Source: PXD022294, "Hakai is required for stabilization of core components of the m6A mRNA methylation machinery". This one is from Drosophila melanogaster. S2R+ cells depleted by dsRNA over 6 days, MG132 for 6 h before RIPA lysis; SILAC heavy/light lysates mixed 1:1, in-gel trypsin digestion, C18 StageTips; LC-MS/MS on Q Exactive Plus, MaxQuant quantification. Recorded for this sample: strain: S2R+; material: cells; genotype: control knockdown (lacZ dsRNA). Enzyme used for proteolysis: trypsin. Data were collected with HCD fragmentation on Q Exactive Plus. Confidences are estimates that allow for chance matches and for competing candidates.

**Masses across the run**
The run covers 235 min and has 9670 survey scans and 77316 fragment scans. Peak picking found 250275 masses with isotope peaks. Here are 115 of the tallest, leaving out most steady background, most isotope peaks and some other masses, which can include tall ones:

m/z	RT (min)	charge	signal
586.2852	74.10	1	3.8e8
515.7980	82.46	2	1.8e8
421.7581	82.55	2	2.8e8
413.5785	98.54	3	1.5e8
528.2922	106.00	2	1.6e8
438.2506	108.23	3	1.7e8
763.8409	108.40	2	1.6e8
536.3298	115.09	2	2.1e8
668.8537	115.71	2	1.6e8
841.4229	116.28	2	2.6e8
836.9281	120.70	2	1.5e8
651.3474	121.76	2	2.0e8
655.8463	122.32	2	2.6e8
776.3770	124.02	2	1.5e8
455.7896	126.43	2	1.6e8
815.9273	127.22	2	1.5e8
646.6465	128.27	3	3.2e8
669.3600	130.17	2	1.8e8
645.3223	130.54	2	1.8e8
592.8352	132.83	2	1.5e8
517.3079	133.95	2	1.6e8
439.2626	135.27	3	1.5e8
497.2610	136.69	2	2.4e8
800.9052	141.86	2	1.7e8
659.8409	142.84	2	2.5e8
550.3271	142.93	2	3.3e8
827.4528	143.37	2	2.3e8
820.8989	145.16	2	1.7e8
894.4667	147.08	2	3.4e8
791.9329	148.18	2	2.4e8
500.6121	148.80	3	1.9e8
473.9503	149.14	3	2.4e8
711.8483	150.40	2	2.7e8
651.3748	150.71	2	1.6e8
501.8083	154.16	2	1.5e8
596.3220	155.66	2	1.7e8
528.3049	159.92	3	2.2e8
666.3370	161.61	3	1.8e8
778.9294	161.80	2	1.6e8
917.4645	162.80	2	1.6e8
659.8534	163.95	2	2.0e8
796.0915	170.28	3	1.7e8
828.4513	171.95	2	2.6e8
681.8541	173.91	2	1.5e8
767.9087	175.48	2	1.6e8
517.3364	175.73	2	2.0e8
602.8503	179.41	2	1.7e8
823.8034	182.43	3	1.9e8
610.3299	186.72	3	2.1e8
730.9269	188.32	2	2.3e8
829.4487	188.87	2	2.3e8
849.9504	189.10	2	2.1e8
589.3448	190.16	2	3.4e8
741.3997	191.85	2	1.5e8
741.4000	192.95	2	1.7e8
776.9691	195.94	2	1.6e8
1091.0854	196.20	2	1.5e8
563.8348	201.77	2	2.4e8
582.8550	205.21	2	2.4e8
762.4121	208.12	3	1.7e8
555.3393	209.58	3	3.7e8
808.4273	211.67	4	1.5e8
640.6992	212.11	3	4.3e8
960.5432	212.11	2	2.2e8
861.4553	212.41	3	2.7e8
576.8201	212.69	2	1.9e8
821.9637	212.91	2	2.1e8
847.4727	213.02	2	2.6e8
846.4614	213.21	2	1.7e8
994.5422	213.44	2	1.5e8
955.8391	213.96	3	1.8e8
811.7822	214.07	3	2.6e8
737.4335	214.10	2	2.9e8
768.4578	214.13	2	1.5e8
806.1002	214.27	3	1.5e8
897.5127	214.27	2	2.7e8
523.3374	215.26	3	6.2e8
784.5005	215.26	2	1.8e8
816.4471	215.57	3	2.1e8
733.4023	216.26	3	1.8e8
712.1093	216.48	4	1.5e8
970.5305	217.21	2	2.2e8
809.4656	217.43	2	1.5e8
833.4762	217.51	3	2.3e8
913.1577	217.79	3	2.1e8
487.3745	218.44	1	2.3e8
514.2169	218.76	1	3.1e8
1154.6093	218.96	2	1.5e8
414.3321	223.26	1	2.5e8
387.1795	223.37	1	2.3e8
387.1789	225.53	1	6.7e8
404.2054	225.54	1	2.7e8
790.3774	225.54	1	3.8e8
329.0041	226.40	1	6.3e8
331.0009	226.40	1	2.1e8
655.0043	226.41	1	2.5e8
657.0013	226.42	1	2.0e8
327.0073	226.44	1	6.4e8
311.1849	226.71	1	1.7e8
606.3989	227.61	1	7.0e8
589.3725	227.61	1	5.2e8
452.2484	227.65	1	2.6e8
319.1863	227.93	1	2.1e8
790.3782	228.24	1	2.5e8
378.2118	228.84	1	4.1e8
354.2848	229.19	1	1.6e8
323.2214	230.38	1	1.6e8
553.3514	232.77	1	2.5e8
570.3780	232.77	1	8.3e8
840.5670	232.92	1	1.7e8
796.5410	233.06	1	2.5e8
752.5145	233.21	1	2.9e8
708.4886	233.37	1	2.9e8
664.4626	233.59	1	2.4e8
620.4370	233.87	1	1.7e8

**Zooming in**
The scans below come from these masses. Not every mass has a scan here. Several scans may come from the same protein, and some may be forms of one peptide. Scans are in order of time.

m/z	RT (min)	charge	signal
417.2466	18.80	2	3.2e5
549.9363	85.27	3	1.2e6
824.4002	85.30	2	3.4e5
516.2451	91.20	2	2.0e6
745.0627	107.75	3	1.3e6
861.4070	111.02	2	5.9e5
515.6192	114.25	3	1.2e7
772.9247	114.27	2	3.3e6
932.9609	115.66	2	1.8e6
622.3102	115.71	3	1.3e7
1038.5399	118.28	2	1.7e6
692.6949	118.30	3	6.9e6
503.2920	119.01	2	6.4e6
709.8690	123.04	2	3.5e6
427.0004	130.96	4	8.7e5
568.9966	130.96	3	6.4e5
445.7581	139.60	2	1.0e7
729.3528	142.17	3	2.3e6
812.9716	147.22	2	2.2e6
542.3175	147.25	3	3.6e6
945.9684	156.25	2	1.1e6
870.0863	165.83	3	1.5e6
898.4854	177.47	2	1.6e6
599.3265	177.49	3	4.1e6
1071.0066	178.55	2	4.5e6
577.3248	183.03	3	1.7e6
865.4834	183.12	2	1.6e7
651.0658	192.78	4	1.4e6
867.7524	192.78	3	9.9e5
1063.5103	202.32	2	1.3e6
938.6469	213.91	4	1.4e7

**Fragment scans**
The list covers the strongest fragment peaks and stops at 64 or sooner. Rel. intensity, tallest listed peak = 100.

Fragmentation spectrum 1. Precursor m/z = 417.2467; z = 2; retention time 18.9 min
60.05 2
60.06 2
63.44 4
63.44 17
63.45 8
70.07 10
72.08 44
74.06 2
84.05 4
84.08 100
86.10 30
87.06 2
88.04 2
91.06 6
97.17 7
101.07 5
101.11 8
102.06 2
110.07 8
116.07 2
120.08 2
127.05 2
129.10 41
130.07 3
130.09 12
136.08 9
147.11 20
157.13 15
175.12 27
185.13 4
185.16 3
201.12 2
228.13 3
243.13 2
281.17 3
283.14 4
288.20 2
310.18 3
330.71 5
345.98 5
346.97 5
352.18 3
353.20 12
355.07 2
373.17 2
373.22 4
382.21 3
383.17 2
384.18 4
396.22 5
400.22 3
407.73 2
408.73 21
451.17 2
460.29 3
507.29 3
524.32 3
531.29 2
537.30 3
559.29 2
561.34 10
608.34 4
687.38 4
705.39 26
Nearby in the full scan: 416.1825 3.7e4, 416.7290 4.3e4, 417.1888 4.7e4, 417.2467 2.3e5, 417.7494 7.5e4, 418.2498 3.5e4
Assigned peaks: 147.11 (y1), 310.18 (y2), 537.30 (y4), 608.34 (y5), 705.39 (y6), 353.20 (y6(2+)), 524.32 (b5), 687.38 (b6), 129.10 (y1-18), 130.09 (y1-17), 507.29 (b5-17), 101.11 (a1), 408.73 (precursor-17(2+)), 283.14 (internal-PAN), 396.22 (internal-PANL), 559.29 (internal-PANLY), 70.07 (immonium P), 84.08 (immonium K-17), 86.10 (immonium L/I), 87.06 (immonium N), 136.08 (immonium Y)
Possible identities:
1. KPANLYK (almost certain, 98%)
Source protein: RE08455p (CG4752, Q8MS45)

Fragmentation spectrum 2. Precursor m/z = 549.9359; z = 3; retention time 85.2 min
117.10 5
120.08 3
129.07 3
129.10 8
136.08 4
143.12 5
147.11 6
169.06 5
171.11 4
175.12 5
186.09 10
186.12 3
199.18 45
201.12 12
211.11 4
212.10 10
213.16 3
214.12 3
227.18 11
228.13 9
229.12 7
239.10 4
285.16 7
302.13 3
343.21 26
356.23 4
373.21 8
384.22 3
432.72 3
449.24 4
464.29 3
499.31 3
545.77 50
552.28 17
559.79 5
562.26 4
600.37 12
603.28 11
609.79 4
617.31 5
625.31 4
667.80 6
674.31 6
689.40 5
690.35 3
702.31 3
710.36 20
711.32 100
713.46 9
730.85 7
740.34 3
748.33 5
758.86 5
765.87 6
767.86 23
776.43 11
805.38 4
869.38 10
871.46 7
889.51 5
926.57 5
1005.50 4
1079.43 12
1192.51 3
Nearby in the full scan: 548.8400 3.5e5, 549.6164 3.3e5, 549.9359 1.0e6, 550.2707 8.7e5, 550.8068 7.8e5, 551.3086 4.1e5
Assigned peaks: 175.12 (y1), 343.21 (y3), 432.72 (y7(2+)), 545.77 (y9(2+)), 603.28 (y10(2+)), 667.80 (y11(2+)), 711.32 (y12(2+)), 767.86 (y13(2+)), 227.18 (b2), 552.28 (b9(2+)), 702.31 (y12-18(2+)), 758.86 (y13-18(2+)), 199.18 (a2), 201.12 (internal-LS), 748.33 (internal-PERYSD), 136.08 (immonium Y)
Possible identities:
1. LLSEDPERYSDAPR (almost certain, 99%)
Source protein: RE08455p (CG4752, Q8MS45)

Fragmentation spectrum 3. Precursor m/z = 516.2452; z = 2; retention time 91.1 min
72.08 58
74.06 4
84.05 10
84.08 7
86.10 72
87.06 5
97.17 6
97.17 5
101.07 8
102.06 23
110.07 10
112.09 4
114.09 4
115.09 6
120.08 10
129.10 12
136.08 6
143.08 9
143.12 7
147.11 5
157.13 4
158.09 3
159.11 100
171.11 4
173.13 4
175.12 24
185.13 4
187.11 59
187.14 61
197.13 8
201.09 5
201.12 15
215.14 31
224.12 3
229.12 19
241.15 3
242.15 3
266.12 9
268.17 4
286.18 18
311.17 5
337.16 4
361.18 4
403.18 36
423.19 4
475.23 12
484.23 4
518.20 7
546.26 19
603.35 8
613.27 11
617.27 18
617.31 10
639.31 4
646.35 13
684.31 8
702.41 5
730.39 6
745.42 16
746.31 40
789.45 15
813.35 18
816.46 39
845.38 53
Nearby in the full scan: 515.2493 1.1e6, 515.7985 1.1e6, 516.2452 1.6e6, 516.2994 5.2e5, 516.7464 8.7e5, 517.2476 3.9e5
Assigned peaks: 175.12 (y1), 403.18 (y2), 518.20 (y3), 617.27 (y4), 746.31 (y5), 845.38 (y6), 423.19 (y6(2+)), 187.11 (b2), 286.18 (b3), 158.09 (y1-17), 268.17 (b3-18), 159.11 (a2), 201.12 (internal-VE-28), 229.12 (internal-VE), 72.08 (immonium V), 84.05 (immonium E-18), 102.06 (immonium E), 112.09 (immonium R-17)
Possible identities:
1. SVVEVDC[+125.0477]R (almost certain, 99%)
Source protein: RE08455p (CG4752, Q8MS45)
Looks chimeric with: HQAFEAELAANADR [z=3] - 266.12 (b2), 337.16 (b3), 361.18 (y3), 475.23 (y4), 484.23 (b4), 546.26 (y5), 613.27 (b5), 684.31 (b6), 730.39 (y7), 813.35 (b7)

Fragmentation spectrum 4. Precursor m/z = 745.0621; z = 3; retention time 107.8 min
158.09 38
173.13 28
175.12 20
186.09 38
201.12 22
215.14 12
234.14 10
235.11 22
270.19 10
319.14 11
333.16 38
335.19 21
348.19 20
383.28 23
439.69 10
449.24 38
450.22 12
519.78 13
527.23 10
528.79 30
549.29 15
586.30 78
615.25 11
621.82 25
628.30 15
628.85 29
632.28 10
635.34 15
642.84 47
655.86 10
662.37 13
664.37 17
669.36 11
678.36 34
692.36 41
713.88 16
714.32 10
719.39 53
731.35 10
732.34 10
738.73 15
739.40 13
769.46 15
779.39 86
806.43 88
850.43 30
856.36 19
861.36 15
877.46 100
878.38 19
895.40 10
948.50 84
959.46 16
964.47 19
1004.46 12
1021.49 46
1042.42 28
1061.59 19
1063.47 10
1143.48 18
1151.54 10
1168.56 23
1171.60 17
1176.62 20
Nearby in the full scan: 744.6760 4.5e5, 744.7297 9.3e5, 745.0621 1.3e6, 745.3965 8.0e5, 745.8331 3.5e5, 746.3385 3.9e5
Assigned peaks: 234.14 (y2), 335.19 (y3), 450.22 (y4), 549.29 (y5), 662.37 (y6), 719.39 (y7), 806.43 (y8), 877.46 (y9), 948.50 (y10), 1061.59 (y11), 1176.62 (y12), 270.19 (b2), 383.28 (b3), 769.46 (b6), 528.79 (b9(2+)), 1171.60 (b10), 586.30 (b10(2+)), 642.84 (b11(2+)), 678.36 (b12(2+)), 713.88 (b13(2+)), 519.78 (b9-18(2+)), 669.36 (b12-18(2+)), 738.73 (precursor-18(3+))
Possible identities:
1. RILKEETGEDLAASGLVDTSK via the M+1 peak (almost certain, 99%)
Source protein: RE08455p (CG4752, Q8MS45)

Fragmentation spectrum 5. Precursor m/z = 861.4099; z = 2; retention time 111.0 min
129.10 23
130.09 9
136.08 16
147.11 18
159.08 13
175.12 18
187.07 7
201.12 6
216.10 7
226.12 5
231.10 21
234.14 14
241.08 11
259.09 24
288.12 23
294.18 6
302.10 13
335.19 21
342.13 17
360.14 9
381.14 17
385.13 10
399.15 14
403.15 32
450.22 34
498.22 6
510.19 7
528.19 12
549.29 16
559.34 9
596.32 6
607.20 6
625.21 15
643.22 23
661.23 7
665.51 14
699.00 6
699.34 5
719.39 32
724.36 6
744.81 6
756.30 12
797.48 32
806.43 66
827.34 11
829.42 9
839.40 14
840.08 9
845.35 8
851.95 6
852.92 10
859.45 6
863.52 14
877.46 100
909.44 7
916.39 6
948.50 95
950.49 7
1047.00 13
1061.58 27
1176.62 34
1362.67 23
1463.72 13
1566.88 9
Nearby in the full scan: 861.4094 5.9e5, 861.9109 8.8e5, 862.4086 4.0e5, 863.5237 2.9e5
Assigned peaks: 147.11 (y1), 234.14 (y2), 335.19 (y3), 450.22 (y4), 549.29 (y5), 719.39 (y7), 806.43 (y8), 877.46 (y9), 948.50 (y10), 1061.58 (y11), 1176.62 (y12), 1362.67 (y14), 1463.72 (y15), 259.09 (b2), 360.14 (b3), 661.23 (b6), 845.35 (b8), 916.39 (b9), 129.10 (y1-18), 130.09 (y1-17), 859.45 (y9-18), 241.08 (b2-18), 342.13 (b3-18), 399.15 (b4-18), 528.19 (b5-18), 643.22 (b6-18), 756.30 (b7-18), 827.34 (b8-18), 231.10 (a2), 159.08 (internal-TG), 187.07 (internal-GE), 216.10 (internal-ASG), 288.12 (internal-ETG), 302.10 (internal-GED), 403.15 (internal-TGED)
Possible identities:
1. EETGEDLAASGLVDTSK (almost certain, 99%)
Source protein: RE08455p (CG4752, Q8MS45)

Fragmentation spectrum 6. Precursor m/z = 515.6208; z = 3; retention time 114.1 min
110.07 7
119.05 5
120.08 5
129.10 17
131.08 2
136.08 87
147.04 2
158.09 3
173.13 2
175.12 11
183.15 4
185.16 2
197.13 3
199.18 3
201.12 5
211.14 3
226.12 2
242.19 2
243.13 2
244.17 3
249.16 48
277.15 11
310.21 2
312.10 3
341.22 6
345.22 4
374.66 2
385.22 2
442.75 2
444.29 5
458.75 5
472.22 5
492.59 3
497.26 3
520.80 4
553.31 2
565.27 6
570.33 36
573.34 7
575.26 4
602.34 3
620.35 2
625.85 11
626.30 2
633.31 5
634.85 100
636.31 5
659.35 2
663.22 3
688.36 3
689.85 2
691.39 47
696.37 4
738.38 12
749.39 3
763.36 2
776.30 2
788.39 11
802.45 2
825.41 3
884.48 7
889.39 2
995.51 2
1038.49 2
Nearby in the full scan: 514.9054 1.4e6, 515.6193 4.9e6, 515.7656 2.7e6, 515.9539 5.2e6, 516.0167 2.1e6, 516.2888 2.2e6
Assigned peaks: 175.12 (y1), 345.22 (y3), 444.29 (y4), 573.34 (y5), 688.36 (y6), 884.48 (y8), 442.75 (y8(2+)), 520.80 (y9(2+)), 570.33 (y10(2+)), 634.85 (y11(2+)), 691.39 (y12(2+)), 277.15 (b2), 158.09 (y1-17), 625.85 (y11-18(2+)), 249.16 (a2), 197.13 (internal-PV), 243.13 (internal-LE), 385.22 (internal-EVR), 136.08 (immonium Y)
Possible identities:
1. YLEVRPVDEVAVR (almost certain, 99%)
Source protein: RE08455p (CG4752, Q8MS45)
Looks chimeric with: SAQNALPLVQQFHEAHNR [z=4] - 472.22 (b5), 497.26 (y4), 626.30 (y5), 763.36 (y6), 1038.49 (y8)

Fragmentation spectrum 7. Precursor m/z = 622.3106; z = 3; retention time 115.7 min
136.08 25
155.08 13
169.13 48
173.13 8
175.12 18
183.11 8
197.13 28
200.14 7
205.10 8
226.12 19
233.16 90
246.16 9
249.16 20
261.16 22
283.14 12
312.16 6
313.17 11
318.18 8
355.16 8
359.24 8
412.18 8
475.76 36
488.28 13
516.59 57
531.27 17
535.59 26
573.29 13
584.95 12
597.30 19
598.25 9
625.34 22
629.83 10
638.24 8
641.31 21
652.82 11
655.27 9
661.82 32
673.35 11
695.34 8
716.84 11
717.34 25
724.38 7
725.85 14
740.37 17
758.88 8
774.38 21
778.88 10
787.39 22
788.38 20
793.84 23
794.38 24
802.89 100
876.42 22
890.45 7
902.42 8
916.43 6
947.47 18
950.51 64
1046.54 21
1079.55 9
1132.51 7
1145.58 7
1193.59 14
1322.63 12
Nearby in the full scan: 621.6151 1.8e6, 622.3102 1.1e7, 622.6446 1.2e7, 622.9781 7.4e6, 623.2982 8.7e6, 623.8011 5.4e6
Assigned peaks: 175.12 (y1), 246.16 (y2), 359.24 (y3), 488.28 (y4), 625.34 (y5), 313.17 (y5(2+)), 740.37 (y6), 950.51 (y8), 475.76 (y8(2+)), 1079.55 (y9), 1193.59 (y10), 597.30 (y10(2+)), 1322.63 (y11), 661.82 (y11(2+)), 725.85 (y12(2+)), 774.38 (y13(2+)), 516.59 (y13(3+)), 802.89 (y14(2+)), 535.59 (y14(3+)), 876.42 (y15(2+)), 261.16 (b2), 318.18 (b3), 531.27 (y9-18(2+)), 652.82 (y11-18(2+)), 716.84 (y12-18(2+)), 717.34 (y12-17(2+)), 794.38 (y14-17(2+)), 233.16 (a2), 155.08 (internal-GP), 205.10 (internal-FG), 226.12 (internal-PQ), 283.14 (internal-GPQ), 355.16 (internal-PQE), 412.18 (internal-GPQE), 598.25 (internal-PQENE)
Possible identities:
1. IFGPQENEPLDHEIAR (almost certain, 99%)
Source protein: RE08455p (CG4752, Q8MS45)

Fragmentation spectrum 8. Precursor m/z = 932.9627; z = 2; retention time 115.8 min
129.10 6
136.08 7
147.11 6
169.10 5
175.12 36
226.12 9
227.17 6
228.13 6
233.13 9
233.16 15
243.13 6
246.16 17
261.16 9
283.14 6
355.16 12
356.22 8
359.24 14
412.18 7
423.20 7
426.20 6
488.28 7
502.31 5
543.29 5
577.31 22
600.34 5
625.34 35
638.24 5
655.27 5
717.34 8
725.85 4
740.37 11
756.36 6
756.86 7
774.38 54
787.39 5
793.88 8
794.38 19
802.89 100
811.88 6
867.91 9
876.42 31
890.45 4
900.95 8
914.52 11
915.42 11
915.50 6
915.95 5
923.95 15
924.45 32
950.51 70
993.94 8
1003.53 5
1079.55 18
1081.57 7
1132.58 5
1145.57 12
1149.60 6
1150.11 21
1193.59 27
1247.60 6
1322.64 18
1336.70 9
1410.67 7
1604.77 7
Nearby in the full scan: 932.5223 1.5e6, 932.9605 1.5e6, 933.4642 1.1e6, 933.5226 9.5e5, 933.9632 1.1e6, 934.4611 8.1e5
Same neutral mass as scan 7, at another charge and at about the same time. Shared peaks include scan 7's y8, y9, y10, y11, y12(2+), y13(2+), y14(2+) and y15(2+).
Assigned peaks: 175.12 (y1), 246.16 (y2), 359.24 (y3), 488.28 (y4), 625.34 (y5), 740.37 (y6), 950.51 (y8), 1079.55 (y9), 1193.59 (y10), 1322.64 (y11), 725.85 (y12(2+)), 774.38 (y13(2+)), 1604.77 (y14), 802.89 (y14(2+)), 876.42 (y15(2+)), 261.16 (b2), 543.29 (b5), 915.42 (b8), 717.34 (y12-17(2+)), 793.88 (y14-18(2+)), 794.38 (y14-17(2+)), 867.91 (y15-17(2+)), 233.16 (a2), 923.95 (precursor-18(2+)), 924.45 (precursor-17(2+)), 226.12 (internal-PQ), 243.13 (internal-EI), 283.14 (internal-GPQ), 355.16 (internal-PQE), 412.18 (internal-GPQE)
Possible identities:
1. IFGPQENEPLDHEIAR (almost certain, 99%)
Source protein: RE08455p (CG4752, Q8MS45)

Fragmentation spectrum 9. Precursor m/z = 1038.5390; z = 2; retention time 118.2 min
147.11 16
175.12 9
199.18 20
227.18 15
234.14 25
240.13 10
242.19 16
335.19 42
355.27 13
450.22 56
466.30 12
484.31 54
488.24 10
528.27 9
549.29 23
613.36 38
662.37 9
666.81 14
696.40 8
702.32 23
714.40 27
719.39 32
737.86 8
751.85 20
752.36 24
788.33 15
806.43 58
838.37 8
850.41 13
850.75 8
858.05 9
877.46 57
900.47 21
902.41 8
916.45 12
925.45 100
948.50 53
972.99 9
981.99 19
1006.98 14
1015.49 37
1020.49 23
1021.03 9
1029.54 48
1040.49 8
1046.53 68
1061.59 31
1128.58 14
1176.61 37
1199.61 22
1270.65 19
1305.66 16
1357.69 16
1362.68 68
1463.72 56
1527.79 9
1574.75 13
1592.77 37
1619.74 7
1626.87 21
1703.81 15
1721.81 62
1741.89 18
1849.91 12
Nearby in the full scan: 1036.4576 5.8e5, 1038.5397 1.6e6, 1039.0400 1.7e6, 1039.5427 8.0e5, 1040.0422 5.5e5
Relative to scan 5, the neutral mass is about 354.26 Da heavier. The peaks in common include that scan's y7, y8, y9, y10, y11, y12, y14 and y15. Moved by the same mass: scan 5's b2 to 613.36 (b5 here), b3 to 714.40 (b6 here), b6 to 1015.49 (b9 here), b8 to 1199.61 (b11 here), b9 to 1270.65 (b12 here).
Assigned peaks: 147.11 (y1), 234.14 (y2), 335.19 (y3), 450.22 (y4), 549.29 (y5), 662.37 (y6), 719.39 (y7), 806.43 (y8), 877.46 (y9), 948.50 (y10), 1061.59 (y11), 1176.61 (y12), 1305.66 (y13), 1362.68 (y14), 1463.72 (y15), 1592.77 (y16), 1721.81 (y17), 1849.91 (y18), 925.45 (y18(2+)), 981.99 (y19(2+)), 227.18 (b2), 355.27 (b3), 484.31 (b4), 613.36 (b5), 714.40 (b6), 900.47 (b8), 1015.49 (b9), 1128.58 (b10), 1199.61 (b11), 1270.65 (b12), 1357.69 (b13), 1527.79 (b15), 1626.87 (b16), 1741.89 (b17), 1574.75 (y16-18), 1703.81 (y17-18), 916.45 (y18-18(2+)), 972.99 (y19-18(2+)), 466.30 (b4-18), 696.40 (b6-18), 199.18 (a2), 1029.54 (precursor-18(2+)), 242.19 (internal-LK), 488.24 (internal-KEET)
Possible identities:
1. ILKEETGEDLAASGLVDTSK (almost certain, 99%)
Source protein: RE08455p (CG4752, Q8MS45)

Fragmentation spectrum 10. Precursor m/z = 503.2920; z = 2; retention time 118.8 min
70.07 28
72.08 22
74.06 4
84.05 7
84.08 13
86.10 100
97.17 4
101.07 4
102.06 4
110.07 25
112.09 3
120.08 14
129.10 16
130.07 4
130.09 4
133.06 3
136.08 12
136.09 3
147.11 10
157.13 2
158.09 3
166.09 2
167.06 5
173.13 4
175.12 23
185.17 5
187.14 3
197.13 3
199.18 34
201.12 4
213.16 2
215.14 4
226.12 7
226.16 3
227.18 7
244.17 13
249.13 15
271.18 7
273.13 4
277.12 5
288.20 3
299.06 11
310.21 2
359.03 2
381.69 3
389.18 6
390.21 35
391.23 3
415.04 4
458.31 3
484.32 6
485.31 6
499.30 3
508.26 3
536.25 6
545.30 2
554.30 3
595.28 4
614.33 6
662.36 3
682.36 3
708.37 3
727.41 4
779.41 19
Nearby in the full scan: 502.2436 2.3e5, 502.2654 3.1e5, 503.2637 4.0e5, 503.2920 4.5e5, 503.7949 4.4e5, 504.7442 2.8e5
Assigned peaks: 147.11 (y1), 244.17 (y2), 391.23 (y3), 554.30 (y4), 682.36 (y5), 779.41 (y6), 390.21 (y6(2+)), 227.18 (b2), 129.10 (y1-18), 130.09 (y1-17), 226.16 (y2-18), 381.69 (y6-17(2+)), 199.18 (a2), 226.12 (internal-PQ), 389.18 (internal-PQY), 536.25 (internal-PQYF), 70.07 (immonium P), 84.05 (immonium Q-17), 84.08 (immonium K-17), 86.10 (immonium L/I), 101.07 (immonium Q), 120.08 (immonium F), 136.08 (immonium Y)
Possible identities:
1. ILPQYFPK (almost certain, 99%)
Source protein: RE08455p (CG4752, Q8MS45)

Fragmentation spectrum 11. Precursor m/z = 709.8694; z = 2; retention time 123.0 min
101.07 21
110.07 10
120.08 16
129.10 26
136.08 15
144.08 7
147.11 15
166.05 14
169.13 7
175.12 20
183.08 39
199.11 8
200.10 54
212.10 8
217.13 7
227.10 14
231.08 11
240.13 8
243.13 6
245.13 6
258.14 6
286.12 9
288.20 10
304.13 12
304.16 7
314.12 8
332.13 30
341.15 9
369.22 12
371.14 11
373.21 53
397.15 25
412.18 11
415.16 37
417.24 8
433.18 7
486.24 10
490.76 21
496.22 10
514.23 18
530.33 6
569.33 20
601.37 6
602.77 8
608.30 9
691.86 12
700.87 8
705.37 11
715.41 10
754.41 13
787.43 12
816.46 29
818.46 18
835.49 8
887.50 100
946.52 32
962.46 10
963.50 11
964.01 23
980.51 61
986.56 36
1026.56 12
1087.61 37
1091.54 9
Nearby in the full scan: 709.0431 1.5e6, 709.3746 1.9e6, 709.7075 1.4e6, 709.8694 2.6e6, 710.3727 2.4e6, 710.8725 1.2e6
Assigned peaks: 175.12 (y1), 304.16 (y2), 417.24 (y3), 530.33 (y4), 601.37 (y5), 715.41 (y6), 816.46 (y7), 887.50 (y8), 986.56 (y9), 1087.61 (y10), 231.08 (b2), 332.13 (b3), 433.18 (b4), 314.12 (b3-18), 415.16 (b4-18), 514.23 (b5-18), 304.13 (a3), 700.87 (precursor-18(2+)), 373.21 (internal-TTVA)
Possible identities:
1. [+26.0157]-M[+15.9949]GTTVATNALLER (highly likely, 85%)
2. another sequence or form (less likely, 15%)
Source protein: RE08455p (CG4752, Q8MS45)

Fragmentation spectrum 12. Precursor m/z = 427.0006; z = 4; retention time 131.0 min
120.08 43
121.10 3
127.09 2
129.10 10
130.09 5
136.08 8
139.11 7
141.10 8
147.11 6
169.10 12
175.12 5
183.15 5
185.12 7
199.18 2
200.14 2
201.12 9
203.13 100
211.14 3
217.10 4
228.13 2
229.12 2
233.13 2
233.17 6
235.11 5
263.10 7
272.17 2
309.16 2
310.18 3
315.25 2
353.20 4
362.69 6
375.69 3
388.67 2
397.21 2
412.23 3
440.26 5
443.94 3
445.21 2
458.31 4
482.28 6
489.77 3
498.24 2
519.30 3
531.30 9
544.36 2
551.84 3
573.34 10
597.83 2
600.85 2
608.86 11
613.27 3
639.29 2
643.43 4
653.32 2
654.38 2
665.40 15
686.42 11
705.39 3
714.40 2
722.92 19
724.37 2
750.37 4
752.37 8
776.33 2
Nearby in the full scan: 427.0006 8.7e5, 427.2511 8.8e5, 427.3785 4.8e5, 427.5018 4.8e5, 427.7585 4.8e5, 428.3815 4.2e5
Against scan 1, this peptide measures about 871.49 Da heavier. Recurring here: that scan's y1, y2, y6 and y6(2+).
Assigned peaks: 147.11 (y1), 310.18 (y2), 705.39 (y6), 353.20 (y6(2+)), 551.84 (y9(2+)), 608.86 (y10(2+)), 665.40 (y11(2+)), 443.94 (y11(3+)), 722.92 (y12(2+)), 482.28 (y12(3+)), 531.30 (y13(3+)), 129.10 (y1-18), 130.09 (y1-17), 519.30 (y4-18), 714.40 (y12-17(2+)), 233.17 (a2), 120.08 (immonium F), 136.08 (immonium Y)
Possible identities:
1. IFDLNIRKPANLYK (almost certain, 99%)
Source protein: RE08455p (CG4752, Q8MS45)

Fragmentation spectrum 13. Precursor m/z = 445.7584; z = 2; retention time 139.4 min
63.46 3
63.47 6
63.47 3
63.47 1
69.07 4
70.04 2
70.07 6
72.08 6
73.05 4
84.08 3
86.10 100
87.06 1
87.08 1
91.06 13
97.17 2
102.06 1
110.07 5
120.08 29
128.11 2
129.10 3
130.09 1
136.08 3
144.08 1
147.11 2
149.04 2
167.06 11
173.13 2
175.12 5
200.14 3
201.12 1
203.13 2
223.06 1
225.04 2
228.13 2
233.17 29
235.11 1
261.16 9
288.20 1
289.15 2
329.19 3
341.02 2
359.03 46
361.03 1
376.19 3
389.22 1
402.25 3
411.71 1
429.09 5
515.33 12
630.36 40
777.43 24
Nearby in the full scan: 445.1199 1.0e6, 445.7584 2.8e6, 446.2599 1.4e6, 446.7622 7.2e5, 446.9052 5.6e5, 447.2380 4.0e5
Assigned peaks: 175.12 (y1), 288.20 (y2), 402.25 (y3), 515.33 (y4), 630.36 (y5), 777.43 (y6), 389.22 (y6(2+)), 261.16 (b2), 376.19 (b3), 233.17 (a2), 200.14 (internal-LN-28), 228.13 (internal-LN), 86.10 (immonium L/I), 87.06 (immonium N), 120.08 (immonium F)
Possible identities:
1. IFDLNIR (almost certain, 99%)
Source protein: RE08455p (CG4752, Q8MS45)

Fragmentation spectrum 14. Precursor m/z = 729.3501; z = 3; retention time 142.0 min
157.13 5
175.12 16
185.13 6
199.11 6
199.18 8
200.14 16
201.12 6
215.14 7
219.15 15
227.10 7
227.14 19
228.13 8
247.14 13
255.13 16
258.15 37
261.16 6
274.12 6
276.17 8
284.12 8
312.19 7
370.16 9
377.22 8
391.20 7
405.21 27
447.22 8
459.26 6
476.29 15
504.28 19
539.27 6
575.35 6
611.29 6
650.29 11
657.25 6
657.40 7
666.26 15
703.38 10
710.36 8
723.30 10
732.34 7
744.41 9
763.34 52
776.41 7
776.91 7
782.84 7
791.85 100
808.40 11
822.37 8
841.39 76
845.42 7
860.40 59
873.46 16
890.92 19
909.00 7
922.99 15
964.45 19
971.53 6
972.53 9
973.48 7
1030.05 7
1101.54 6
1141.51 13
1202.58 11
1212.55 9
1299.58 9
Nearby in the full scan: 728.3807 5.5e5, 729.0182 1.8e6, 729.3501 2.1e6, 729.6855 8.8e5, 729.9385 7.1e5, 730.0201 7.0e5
Assigned peaks: 763.34 (y6), 860.40 (y7), 1141.51 (y10), 1212.55 (y11), 1299.58 (y12), 650.29 (y12(2+)), 791.85 (y15(2+)), 841.39 (y16(2+)), 890.92 (y17(2+)), 964.45 (y18(2+)), 258.15 (b3), 405.21 (b4), 504.28 (b5), 782.84 (y15-18(2+)), 377.22 (a4), 476.29 (a5), 199.11 (internal-PE-28), 219.15 (internal-FV-28), 227.10 (internal-PE), 247.14 (internal-FV), 261.16 (internal-IF), 284.12 (internal-GPE)
Possible identities:
1. SGIFVVGPESAGSHPGPAC[+125.0477]YK via the M+1 peak (almost certain, 99%)
Source protein: RE08455p (CG4752, Q8MS45)

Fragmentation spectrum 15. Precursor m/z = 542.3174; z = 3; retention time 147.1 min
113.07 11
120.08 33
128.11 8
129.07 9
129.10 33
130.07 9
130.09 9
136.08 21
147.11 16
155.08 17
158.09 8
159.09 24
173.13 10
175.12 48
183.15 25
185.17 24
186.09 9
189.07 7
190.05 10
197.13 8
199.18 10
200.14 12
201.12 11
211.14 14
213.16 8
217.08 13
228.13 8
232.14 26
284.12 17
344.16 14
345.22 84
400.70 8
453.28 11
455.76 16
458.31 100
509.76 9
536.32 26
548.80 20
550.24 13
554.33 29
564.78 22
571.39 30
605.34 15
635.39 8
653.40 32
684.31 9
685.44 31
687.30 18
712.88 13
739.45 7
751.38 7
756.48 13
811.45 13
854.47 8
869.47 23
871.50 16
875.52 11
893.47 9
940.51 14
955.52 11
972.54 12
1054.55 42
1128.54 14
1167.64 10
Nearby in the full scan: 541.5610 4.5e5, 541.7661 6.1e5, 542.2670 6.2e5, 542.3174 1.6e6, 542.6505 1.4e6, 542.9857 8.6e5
Assigned peaks: 175.12 (y1), 232.14 (y2), 345.22 (y3), 458.31 (y4), 571.39 (y5), 685.44 (y6), 756.48 (y7), 871.50 (y8), 972.54 (y9), 453.28 (b5), 554.33 (b6), 653.40 (b7), 869.47 (b9), 940.51 (b10), 1054.55 (b11), 1167.64 (b12), 158.09 (y1-17), 739.45 (y7-17), 854.47 (y8-17), 955.52 (y9-17), 113.07 (b3-18(2+)), 635.39 (b7-18), 155.08 (internal-GP), 173.13 (internal-TV-28), 183.15 (internal-PL-28), 186.09 (internal-AN), 200.14 (internal-NL-28), 201.12 (internal-TV), 211.14 (internal-PL), 217.08 (internal-TD), 228.13 (internal-NL)
Possible identities:
1. KGGPLTVTDANLILGR (almost certain, 99%)
Source protein: RE08455p (CG4752, Q8MS45)

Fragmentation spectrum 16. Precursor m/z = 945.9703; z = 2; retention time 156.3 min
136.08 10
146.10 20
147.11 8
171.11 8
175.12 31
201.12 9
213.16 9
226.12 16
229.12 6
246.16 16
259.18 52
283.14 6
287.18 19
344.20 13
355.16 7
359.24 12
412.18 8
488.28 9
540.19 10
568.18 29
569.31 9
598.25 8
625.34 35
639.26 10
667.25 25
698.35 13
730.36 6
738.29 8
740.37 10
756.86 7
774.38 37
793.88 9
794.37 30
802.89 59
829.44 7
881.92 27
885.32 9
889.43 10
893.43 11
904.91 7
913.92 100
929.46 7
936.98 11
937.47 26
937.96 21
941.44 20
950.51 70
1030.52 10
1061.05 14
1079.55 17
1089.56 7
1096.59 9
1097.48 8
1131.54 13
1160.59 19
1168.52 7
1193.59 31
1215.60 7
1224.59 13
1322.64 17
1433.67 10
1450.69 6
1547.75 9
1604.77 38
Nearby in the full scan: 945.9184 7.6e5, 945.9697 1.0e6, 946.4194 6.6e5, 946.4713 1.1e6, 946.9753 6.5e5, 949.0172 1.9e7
Against scan 8, this peptide measures about 26.02 Da heavier. Shared peaks include scan 8's y6, y8, y9, y10, y11, y13(2+), y14 and y14(2+). Shifted by that mass: scan 8's b2 to 287.18, b5 to 569.31, b8 to 941.44.
Assigned peaks: 175.12 (y1), 246.16 (y2), 359.24 (y3), 488.28 (y4), 625.34 (y5), 740.37 (y6), 950.51 (y8), 1079.55 (y9), 1193.59 (y10), 1322.64 (y11), 1450.69 (y12), 1547.75 (y13), 774.38 (y13(2+)), 1604.77 (y14), 802.89 (y14(2+)), 287.18 (b2), 344.20 (b3), 569.31 (b5), 698.35 (b6), 941.44 (b8), 1433.67 (y12-17), 793.88 (y14-18(2+)), 259.18 (a2), 201.12 (internal-LD-28), 226.12 (internal-PQ), 229.12 (internal-LD), 283.14 (internal-GPQ), 355.16 (internal-PQE), 412.18 (internal-GPQE), 598.25 (internal-PQENE)
Possible identities:
1. [+26.0157]-IFGPQENEPLDHEIAR (more likely than not, 65%)
2. another sequence or form (less likely, 35%)
Source protein: RE08455p (CG4752, Q8MS45), if the peptide is right

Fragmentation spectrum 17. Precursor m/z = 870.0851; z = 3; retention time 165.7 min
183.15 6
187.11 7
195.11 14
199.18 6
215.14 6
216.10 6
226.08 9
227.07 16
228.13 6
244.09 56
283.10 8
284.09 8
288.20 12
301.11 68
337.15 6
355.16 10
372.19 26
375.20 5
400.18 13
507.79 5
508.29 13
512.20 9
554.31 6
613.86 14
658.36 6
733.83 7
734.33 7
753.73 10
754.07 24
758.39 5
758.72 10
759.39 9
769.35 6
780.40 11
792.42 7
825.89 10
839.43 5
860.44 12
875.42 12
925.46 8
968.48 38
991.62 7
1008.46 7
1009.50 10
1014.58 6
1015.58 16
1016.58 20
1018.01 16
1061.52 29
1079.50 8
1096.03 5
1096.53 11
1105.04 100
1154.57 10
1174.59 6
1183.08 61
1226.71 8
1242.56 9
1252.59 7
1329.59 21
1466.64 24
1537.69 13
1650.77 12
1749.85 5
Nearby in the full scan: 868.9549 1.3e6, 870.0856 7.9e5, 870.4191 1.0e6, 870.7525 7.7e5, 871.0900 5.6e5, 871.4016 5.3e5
Assigned peaks: 288.20 (y2), 554.31 (y4), 780.40 (y6), 1008.46 (y7), 1079.50 (y8), 1242.56 (y9), 1329.59 (y10), 1466.64 (y11), 733.83 (y11(2+)), 1537.69 (y12), 769.35 (y12(2+)), 1650.77 (y13), 825.89 (y13(2+)), 1749.85 (y14), 875.42 (y14(2+)), 968.48 (y16(2+)), 1018.01 (y17(2+)), 1061.52 (y18(2+)), 1105.04 (y19(2+)), 1154.57 (y20(2+)), 1183.08 (y21(2+)), 244.09 (b2), 301.11 (b3), 400.18 (b4), 1009.50 (y17-17(2+)), 1096.03 (y19-18(2+)), 1096.53 (y19-17(2+)), 226.08 (b2-18), 227.07 (b2-17), 283.10 (b3-18), 284.09 (b3-17), 216.10 (a2), 372.19 (a4), 187.11 (internal-VS), 734.33 (y11(2+)+i)
Possible identities:
1. DQGVSSVSVVLAHSYAC[+125.0477]PEHELR (almost certain, 99%)
Source protein: RE08455p (CG4752, Q8MS45)

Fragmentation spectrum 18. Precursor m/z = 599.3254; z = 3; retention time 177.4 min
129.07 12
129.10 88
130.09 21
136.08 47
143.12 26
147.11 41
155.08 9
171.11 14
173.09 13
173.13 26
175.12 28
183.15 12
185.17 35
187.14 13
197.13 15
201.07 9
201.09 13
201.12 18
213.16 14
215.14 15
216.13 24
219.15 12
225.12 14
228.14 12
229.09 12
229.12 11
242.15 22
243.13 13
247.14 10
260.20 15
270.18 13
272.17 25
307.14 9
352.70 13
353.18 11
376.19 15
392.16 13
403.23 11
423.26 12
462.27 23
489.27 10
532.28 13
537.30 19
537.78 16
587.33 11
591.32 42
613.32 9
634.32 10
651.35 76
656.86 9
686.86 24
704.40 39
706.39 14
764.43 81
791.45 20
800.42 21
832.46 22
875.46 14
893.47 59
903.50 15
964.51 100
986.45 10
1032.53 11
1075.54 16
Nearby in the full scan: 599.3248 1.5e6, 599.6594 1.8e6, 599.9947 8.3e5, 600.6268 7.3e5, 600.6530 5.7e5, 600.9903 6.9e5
Assigned peaks: 147.11 (y1), 260.20 (y2), 423.26 (y3), 537.30 (y4), 651.35 (y5), 764.43 (y6), 893.47 (y7), 964.51 (y8), 216.13 (b2), 462.27 (b4), 591.32 (b5), 704.40 (b6), 352.70 (b6(2+)), 832.46 (b7), 903.50 (b8), 1032.53 (b9), 129.10 (y1-18), 130.09 (y1-17), 634.32 (y5-17), 875.46 (y7-18), 1075.54 (y9-17), 537.78 (y9-18(2+)), 173.09 (internal-AE-28), 201.09 (internal-AE), 201.12 (internal-VE-28), 215.14 (internal-EL-28), 219.15 (internal-FV-28), 225.12 (internal-EL-18), 228.14 (internal-IN), 229.09 (internal-NN), 229.12 (internal-VE), 242.15 (internal-LQ), 243.13 (internal-EL), 247.14 (internal-FV), 376.19 (internal-FVE), 392.16 (internal-NNY), 489.27 (internal-FVEL), 136.08 (immonium Y)
Possible identities:
1. SKFVELQAEINNYLK (almost certain, 99%)
Source protein: RE08455p (CG4752, Q8MS45)

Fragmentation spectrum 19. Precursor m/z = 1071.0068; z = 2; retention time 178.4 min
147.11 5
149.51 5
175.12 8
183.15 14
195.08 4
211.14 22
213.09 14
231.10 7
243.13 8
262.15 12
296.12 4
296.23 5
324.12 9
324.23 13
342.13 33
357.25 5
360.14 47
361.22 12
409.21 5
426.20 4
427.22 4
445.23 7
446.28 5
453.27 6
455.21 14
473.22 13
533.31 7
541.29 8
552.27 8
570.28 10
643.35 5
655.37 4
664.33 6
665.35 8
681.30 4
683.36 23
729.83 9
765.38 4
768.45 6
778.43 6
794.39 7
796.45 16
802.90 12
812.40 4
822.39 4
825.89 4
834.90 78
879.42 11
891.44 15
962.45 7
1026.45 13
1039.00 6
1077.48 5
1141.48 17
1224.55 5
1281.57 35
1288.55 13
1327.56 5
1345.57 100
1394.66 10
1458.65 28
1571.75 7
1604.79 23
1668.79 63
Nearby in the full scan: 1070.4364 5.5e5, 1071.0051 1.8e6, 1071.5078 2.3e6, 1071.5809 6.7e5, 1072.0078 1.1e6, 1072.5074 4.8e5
Assigned peaks: 175.12 (y1), 262.15 (y2), 361.22 (y3), 664.33 (y6), 765.38 (y7), 822.39 (y8), 879.42 (y9), 1026.45 (y10), 1141.48 (y11), 1288.55 (y12), 1345.57 (y13), 1458.65 (y14), 729.83 (y14(2+)), 1571.75 (y15), 1668.79 (y16), 834.90 (y16(2+)), 891.44 (y17(2+)), 231.10 (b2), 360.14 (b3), 473.22 (b4), 570.28 (b5), 683.36 (b6), 796.45 (b7), 962.45 (y10-64), 1077.48 (y11-64), 1224.55 (y12-64), 1281.57 (y13-64), 1327.56 (y13-18), 1394.66 (y14-64), 1604.79 (y16-64), 802.90 (y16-64(2+)), 825.89 (y16-18(2+)), 213.09 (b2-18), 342.13 (b3-18), 455.21 (b4-18), 552.27 (b5-18), 665.35 (b6-18), 778.43 (b7-18), 445.23 (a4), 655.37 (a6), 768.45 (a7), 1039.00 (precursor-64(2+)), 183.15 (internal-LP-28), 211.14 (internal-LP), 243.13 (internal-EL), 324.23 (internal-LPL), 453.27 (internal-ELPL), 643.35 (internal-PLIGFD)
Possible identities:
1. ETELPLIGFDM[+15.9949]GGTSTDVSR (almost certain, 99%)
Source protein: RE08455p (CG4752, Q8MS45)

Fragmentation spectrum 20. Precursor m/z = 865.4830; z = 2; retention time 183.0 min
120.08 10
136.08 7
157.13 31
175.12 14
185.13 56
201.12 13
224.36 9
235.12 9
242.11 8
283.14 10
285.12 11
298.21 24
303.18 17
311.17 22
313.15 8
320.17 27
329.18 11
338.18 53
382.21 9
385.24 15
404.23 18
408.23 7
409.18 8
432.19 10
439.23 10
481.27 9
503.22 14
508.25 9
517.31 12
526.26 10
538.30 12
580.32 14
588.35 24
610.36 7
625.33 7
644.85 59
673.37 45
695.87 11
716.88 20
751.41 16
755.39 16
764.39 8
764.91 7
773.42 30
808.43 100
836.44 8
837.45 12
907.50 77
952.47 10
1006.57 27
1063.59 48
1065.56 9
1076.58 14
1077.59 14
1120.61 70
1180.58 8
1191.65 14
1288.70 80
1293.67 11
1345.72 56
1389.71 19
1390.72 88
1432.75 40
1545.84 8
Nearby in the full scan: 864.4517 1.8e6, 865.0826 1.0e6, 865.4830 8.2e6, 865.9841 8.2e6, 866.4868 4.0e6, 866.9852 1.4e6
Assigned peaks: 175.12 (y1), 303.18 (y3), 404.23 (y4), 517.31 (y5), 588.35 (y6), 751.41 (y7), 808.43 (y8), 907.50 (y9), 1006.57 (y10), 1063.59 (y11), 1120.61 (y12), 1191.65 (y13), 1288.70 (y14), 644.85 (y14(2+)), 1345.72 (y15), 673.37 (y15(2+)), 1432.75 (y16), 716.88 (y16(2+)), 1545.84 (y17), 773.42 (y17(2+)), 185.13 (b2), 298.21 (b3), 385.24 (b4), 610.36 (b7), 764.91 (y17-17(2+)), 157.13 (a2), 201.12 (internal-LS), 242.11 (internal-SGP), 283.14 (internal-GPAG), 313.15 (internal-SGPA), 382.21 (internal-PAGGV), 481.27 (internal-PAGGVV), 136.08 (immonium Y)
Possible identities:
1. AILSGPAGGVVGYALTGAR (almost certain, 99%)
Source protein: RE08455p (CG4752, Q8MS45)

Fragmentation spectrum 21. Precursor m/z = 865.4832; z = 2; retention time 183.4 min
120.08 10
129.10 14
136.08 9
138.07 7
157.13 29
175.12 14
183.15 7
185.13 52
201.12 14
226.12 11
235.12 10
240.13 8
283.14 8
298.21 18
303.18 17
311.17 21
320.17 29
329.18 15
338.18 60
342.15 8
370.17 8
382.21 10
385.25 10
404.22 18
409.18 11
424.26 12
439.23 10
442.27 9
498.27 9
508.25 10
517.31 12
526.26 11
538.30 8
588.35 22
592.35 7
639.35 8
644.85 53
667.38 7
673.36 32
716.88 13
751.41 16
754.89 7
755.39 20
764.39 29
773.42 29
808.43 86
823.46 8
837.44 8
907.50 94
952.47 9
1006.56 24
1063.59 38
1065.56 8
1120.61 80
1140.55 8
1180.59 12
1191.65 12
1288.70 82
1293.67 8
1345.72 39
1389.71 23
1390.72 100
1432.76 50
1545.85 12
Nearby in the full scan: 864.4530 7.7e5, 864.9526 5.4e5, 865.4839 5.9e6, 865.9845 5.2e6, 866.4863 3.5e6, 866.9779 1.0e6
The same precursor as scan 20 and at about the same time. Recurring here: that scan's y14, y14(2+), y15, y15(2+), y16, y16(2+), y17 and y17(2+).
Assigned peaks: 175.12 (y1), 303.18 (y3), 404.22 (y4), 517.31 (y5), 588.35 (y6), 751.41 (y7), 808.43 (y8), 907.50 (y9), 1006.56 (y10), 1063.59 (y11), 1120.61 (y12), 1191.65 (y13), 1288.70 (y14), 644.85 (y14(2+)), 1345.72 (y15), 673.36 (y15(2+)), 1432.76 (y16), 716.88 (y16(2+)), 1545.85 (y17), 773.42 (y17(2+)), 185.13 (b2), 298.21 (b3), 385.25 (b4), 442.27 (b5), 667.38 (b8), 823.46 (b10), 424.26 (b5-18), 592.35 (b7-18), 157.13 (a2), 201.12 (internal-LS), 226.12 (internal-GPA), 283.14 (internal-GPAG), 382.21 (internal-PAGGV), 136.08 (immonium Y)
Possible identities:
1. AILSGPAGGVVGYALTGAR (almost certain, 99%)
Source protein: RE08455p (CG4752, Q8MS45)

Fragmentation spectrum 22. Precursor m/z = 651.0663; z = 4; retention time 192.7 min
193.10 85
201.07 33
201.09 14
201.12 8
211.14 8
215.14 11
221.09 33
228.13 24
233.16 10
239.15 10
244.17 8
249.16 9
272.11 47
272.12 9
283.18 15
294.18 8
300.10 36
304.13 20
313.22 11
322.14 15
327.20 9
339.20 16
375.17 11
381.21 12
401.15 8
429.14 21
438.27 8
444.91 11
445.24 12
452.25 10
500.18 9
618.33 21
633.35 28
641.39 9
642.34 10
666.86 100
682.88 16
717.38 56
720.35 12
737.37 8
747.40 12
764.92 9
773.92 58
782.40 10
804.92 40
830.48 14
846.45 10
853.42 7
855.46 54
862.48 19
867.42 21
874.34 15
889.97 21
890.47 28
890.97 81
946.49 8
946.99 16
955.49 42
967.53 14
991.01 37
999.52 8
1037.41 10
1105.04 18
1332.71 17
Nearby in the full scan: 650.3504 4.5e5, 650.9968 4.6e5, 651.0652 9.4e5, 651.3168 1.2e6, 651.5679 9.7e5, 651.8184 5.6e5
Assigned peaks: 294.18 (y2), 381.21 (y3), 452.25 (y4), 999.52 (y8), 618.33 (y10(2+)), 1332.71 (y11), 666.86 (y11(2+)), 444.91 (y11(3+)), 717.38 (y12(2+)), 773.92 (y13(2+)), 855.46 (y14(2+)), 890.97 (y15(2+)), 955.49 (y16(2+)), 991.01 (y17(2+)), 1105.04 (y18(2+)), 221.09 (b2), 322.14 (b3), 764.92 (y13-18(2+)), 846.45 (y14-18(2+)), 946.49 (y16-18(2+)), 946.99 (y16-17(2+)), 304.13 (b3-18), 375.17 (b4-18), 874.34 (b8-18), 1037.41 (b9-18), 193.10 (a2), 201.09 (internal-AE), 215.14 (internal-LT), 272.11 (internal-AC[+125.0477]-28), 272.12 (internal-AEA), 300.10 (internal-AC[+125.0477]), 401.15 (internal-TAC[+125.0477]), 429.14 (internal-C[+125.0477]AE), 500.18 (internal-AC[+125.0477]AE), 445.24 (y11(3+)+i)
Possible identities:
1. GYTAC[+125.0477]AEAYLTPHVDRYLASFK (almost certain, 99%)
Source protein: RE08455p (CG4752, Q8MS45)

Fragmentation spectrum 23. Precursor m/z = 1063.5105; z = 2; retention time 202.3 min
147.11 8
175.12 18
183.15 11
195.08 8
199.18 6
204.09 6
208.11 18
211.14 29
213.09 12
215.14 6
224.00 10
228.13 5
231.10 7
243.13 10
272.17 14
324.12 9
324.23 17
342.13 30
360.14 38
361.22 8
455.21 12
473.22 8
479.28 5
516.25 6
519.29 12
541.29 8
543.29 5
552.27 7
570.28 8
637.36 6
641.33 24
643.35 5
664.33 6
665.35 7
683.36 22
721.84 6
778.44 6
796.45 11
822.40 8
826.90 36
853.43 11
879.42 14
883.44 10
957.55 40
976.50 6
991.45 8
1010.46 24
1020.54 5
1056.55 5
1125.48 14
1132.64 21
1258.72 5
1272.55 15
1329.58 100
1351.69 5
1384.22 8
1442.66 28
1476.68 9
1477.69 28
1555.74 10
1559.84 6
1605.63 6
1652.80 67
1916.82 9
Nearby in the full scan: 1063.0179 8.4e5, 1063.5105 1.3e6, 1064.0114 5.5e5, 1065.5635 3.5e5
Assigned peaks: 175.12 (y1), 361.22 (y3), 664.33 (y6), 822.40 (y8), 879.42 (y9), 1010.46 (y10), 1125.48 (y11), 1272.55 (y12), 1329.58 (y13), 1442.66 (y14), 721.84 (y14(2+)), 1555.74 (y15), 1652.80 (y16), 826.90 (y16(2+)), 883.44 (y17(2+)), 231.10 (b2), 360.14 (b3), 473.22 (b4), 570.28 (b5), 683.36 (b6), 796.45 (b7), 213.09 (b2-18), 342.13 (b3-18), 455.21 (b4-18), 552.27 (b5-18), 665.35 (b6-18), 778.44 (b7-18), 183.15 (internal-LP-28), 211.14 (internal-LP), 215.14 (internal-EL-28), 243.13 (internal-EL), 324.23 (internal-LPL), 643.35 (internal-PLIGFD)
Possible identities:
1. ETELPLIGFDMGGTSTDVSR via the M+1 peak (almost certain, 99%)
Source protein: RE08455p (CG4752, Q8MS45)

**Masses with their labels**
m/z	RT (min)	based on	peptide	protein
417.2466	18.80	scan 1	KPANLYK	RE08455p (Q8MS45)
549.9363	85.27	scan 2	LLSEDPERYSDAPR	RE08455p (Q8MS45)
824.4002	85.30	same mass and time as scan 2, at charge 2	LLSEDPERYSDAPR	RE08455p (Q8MS45)
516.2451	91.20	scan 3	SVVEVDC[+125.0477]R	RE08455p (Q8MS45)
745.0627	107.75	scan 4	RILKEETGEDLAASGLVDTSK via the M+1 peak	RE08455p (Q8MS45)
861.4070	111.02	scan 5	EETGEDLAASGLVDTSK	RE08455p (Q8MS45)
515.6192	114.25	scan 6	YLEVRPVDEVAVR	RE08455p (Q8MS45)
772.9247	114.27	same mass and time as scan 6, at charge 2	YLEVRPVDEVAVR	RE08455p (Q8MS45)
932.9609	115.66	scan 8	IFGPQENEPLDHEIAR	RE08455p (Q8MS45)
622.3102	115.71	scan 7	IFGPQENEPLDHEIAR	RE08455p (Q8MS45)
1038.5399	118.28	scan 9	ILKEETGEDLAASGLVDTSK	RE08455p (Q8MS45)
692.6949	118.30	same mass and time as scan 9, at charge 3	ILKEETGEDLAASGLVDTSK	RE08455p (Q8MS45)
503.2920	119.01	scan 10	ILPQYFPK	RE08455p (Q8MS45)
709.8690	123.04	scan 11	[+26.0157]-M[+15.9949]GTTVATNALLER	RE08455p (Q8MS45)
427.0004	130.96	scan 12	IFDLNIRKPANLYK	RE08455p (Q8MS45)
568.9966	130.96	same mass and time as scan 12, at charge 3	IFDLNIRKPANLYK	RE08455p (Q8MS45)
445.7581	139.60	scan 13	IFDLNIR	RE08455p (Q8MS45)
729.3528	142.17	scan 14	SGIFVVGPESAGSHPGPAC[+125.0477]YK via the M+1 peak	RE08455p (Q8MS45)
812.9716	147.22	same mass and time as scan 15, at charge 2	KGGPLTVTDANLILGR	RE08455p (Q8MS45)
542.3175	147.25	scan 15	KGGPLTVTDANLILGR	RE08455p (Q8MS45)
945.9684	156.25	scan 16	[+26.0157]-IFGPQENEPLDHEIAR (uncertain)	RE08455p (Q8MS45), if the peptide is right
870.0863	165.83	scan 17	DQGVSSVSVVLAHSYAC[+125.0477]PEHELR	RE08455p (Q8MS45)
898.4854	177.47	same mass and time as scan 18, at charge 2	SKFVELQAEINNYLK	RE08455p (Q8MS45)
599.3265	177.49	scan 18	SKFVELQAEINNYLK	RE08455p (Q8MS45)
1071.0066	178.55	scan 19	ETELPLIGFDM[+15.9949]GGTSTDVSR	RE08455p (Q8MS45)
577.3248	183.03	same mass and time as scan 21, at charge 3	AILSGPAGGVVGYALTGAR	RE08455p (Q8MS45)
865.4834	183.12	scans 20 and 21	AILSGPAGGVVGYALTGAR	RE08455p (Q8MS45)
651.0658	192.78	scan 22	GYTAC[+125.0477]AEAYLTPHVDRYLASFK	RE08455p (Q8MS45)
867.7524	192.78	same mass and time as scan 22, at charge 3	GYTAC[+125.0477]AEAYLTPHVDRYLASFK	RE08455p (Q8MS45)
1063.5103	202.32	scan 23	ETELPLIGFDMGGTSTDVSR via the M+1 peak	RE08455p (Q8MS45)
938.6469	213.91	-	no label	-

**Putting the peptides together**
- Scans 1, 2, 3, 4, 5, 6, 7, 8, 9, 10, 11, 12, 13, 14, 15, 17, 18, 19, 20, 21, 22 and 23: 19 peptides of RE08455p (CG4752, Q8MS45). These scans cover residues 33-46, 51-71, 77-89, 116-137, 163-175, 183-205, 234-255, 287-325 and 365-440 of its 1294 residues. Scan 16 may belong here too.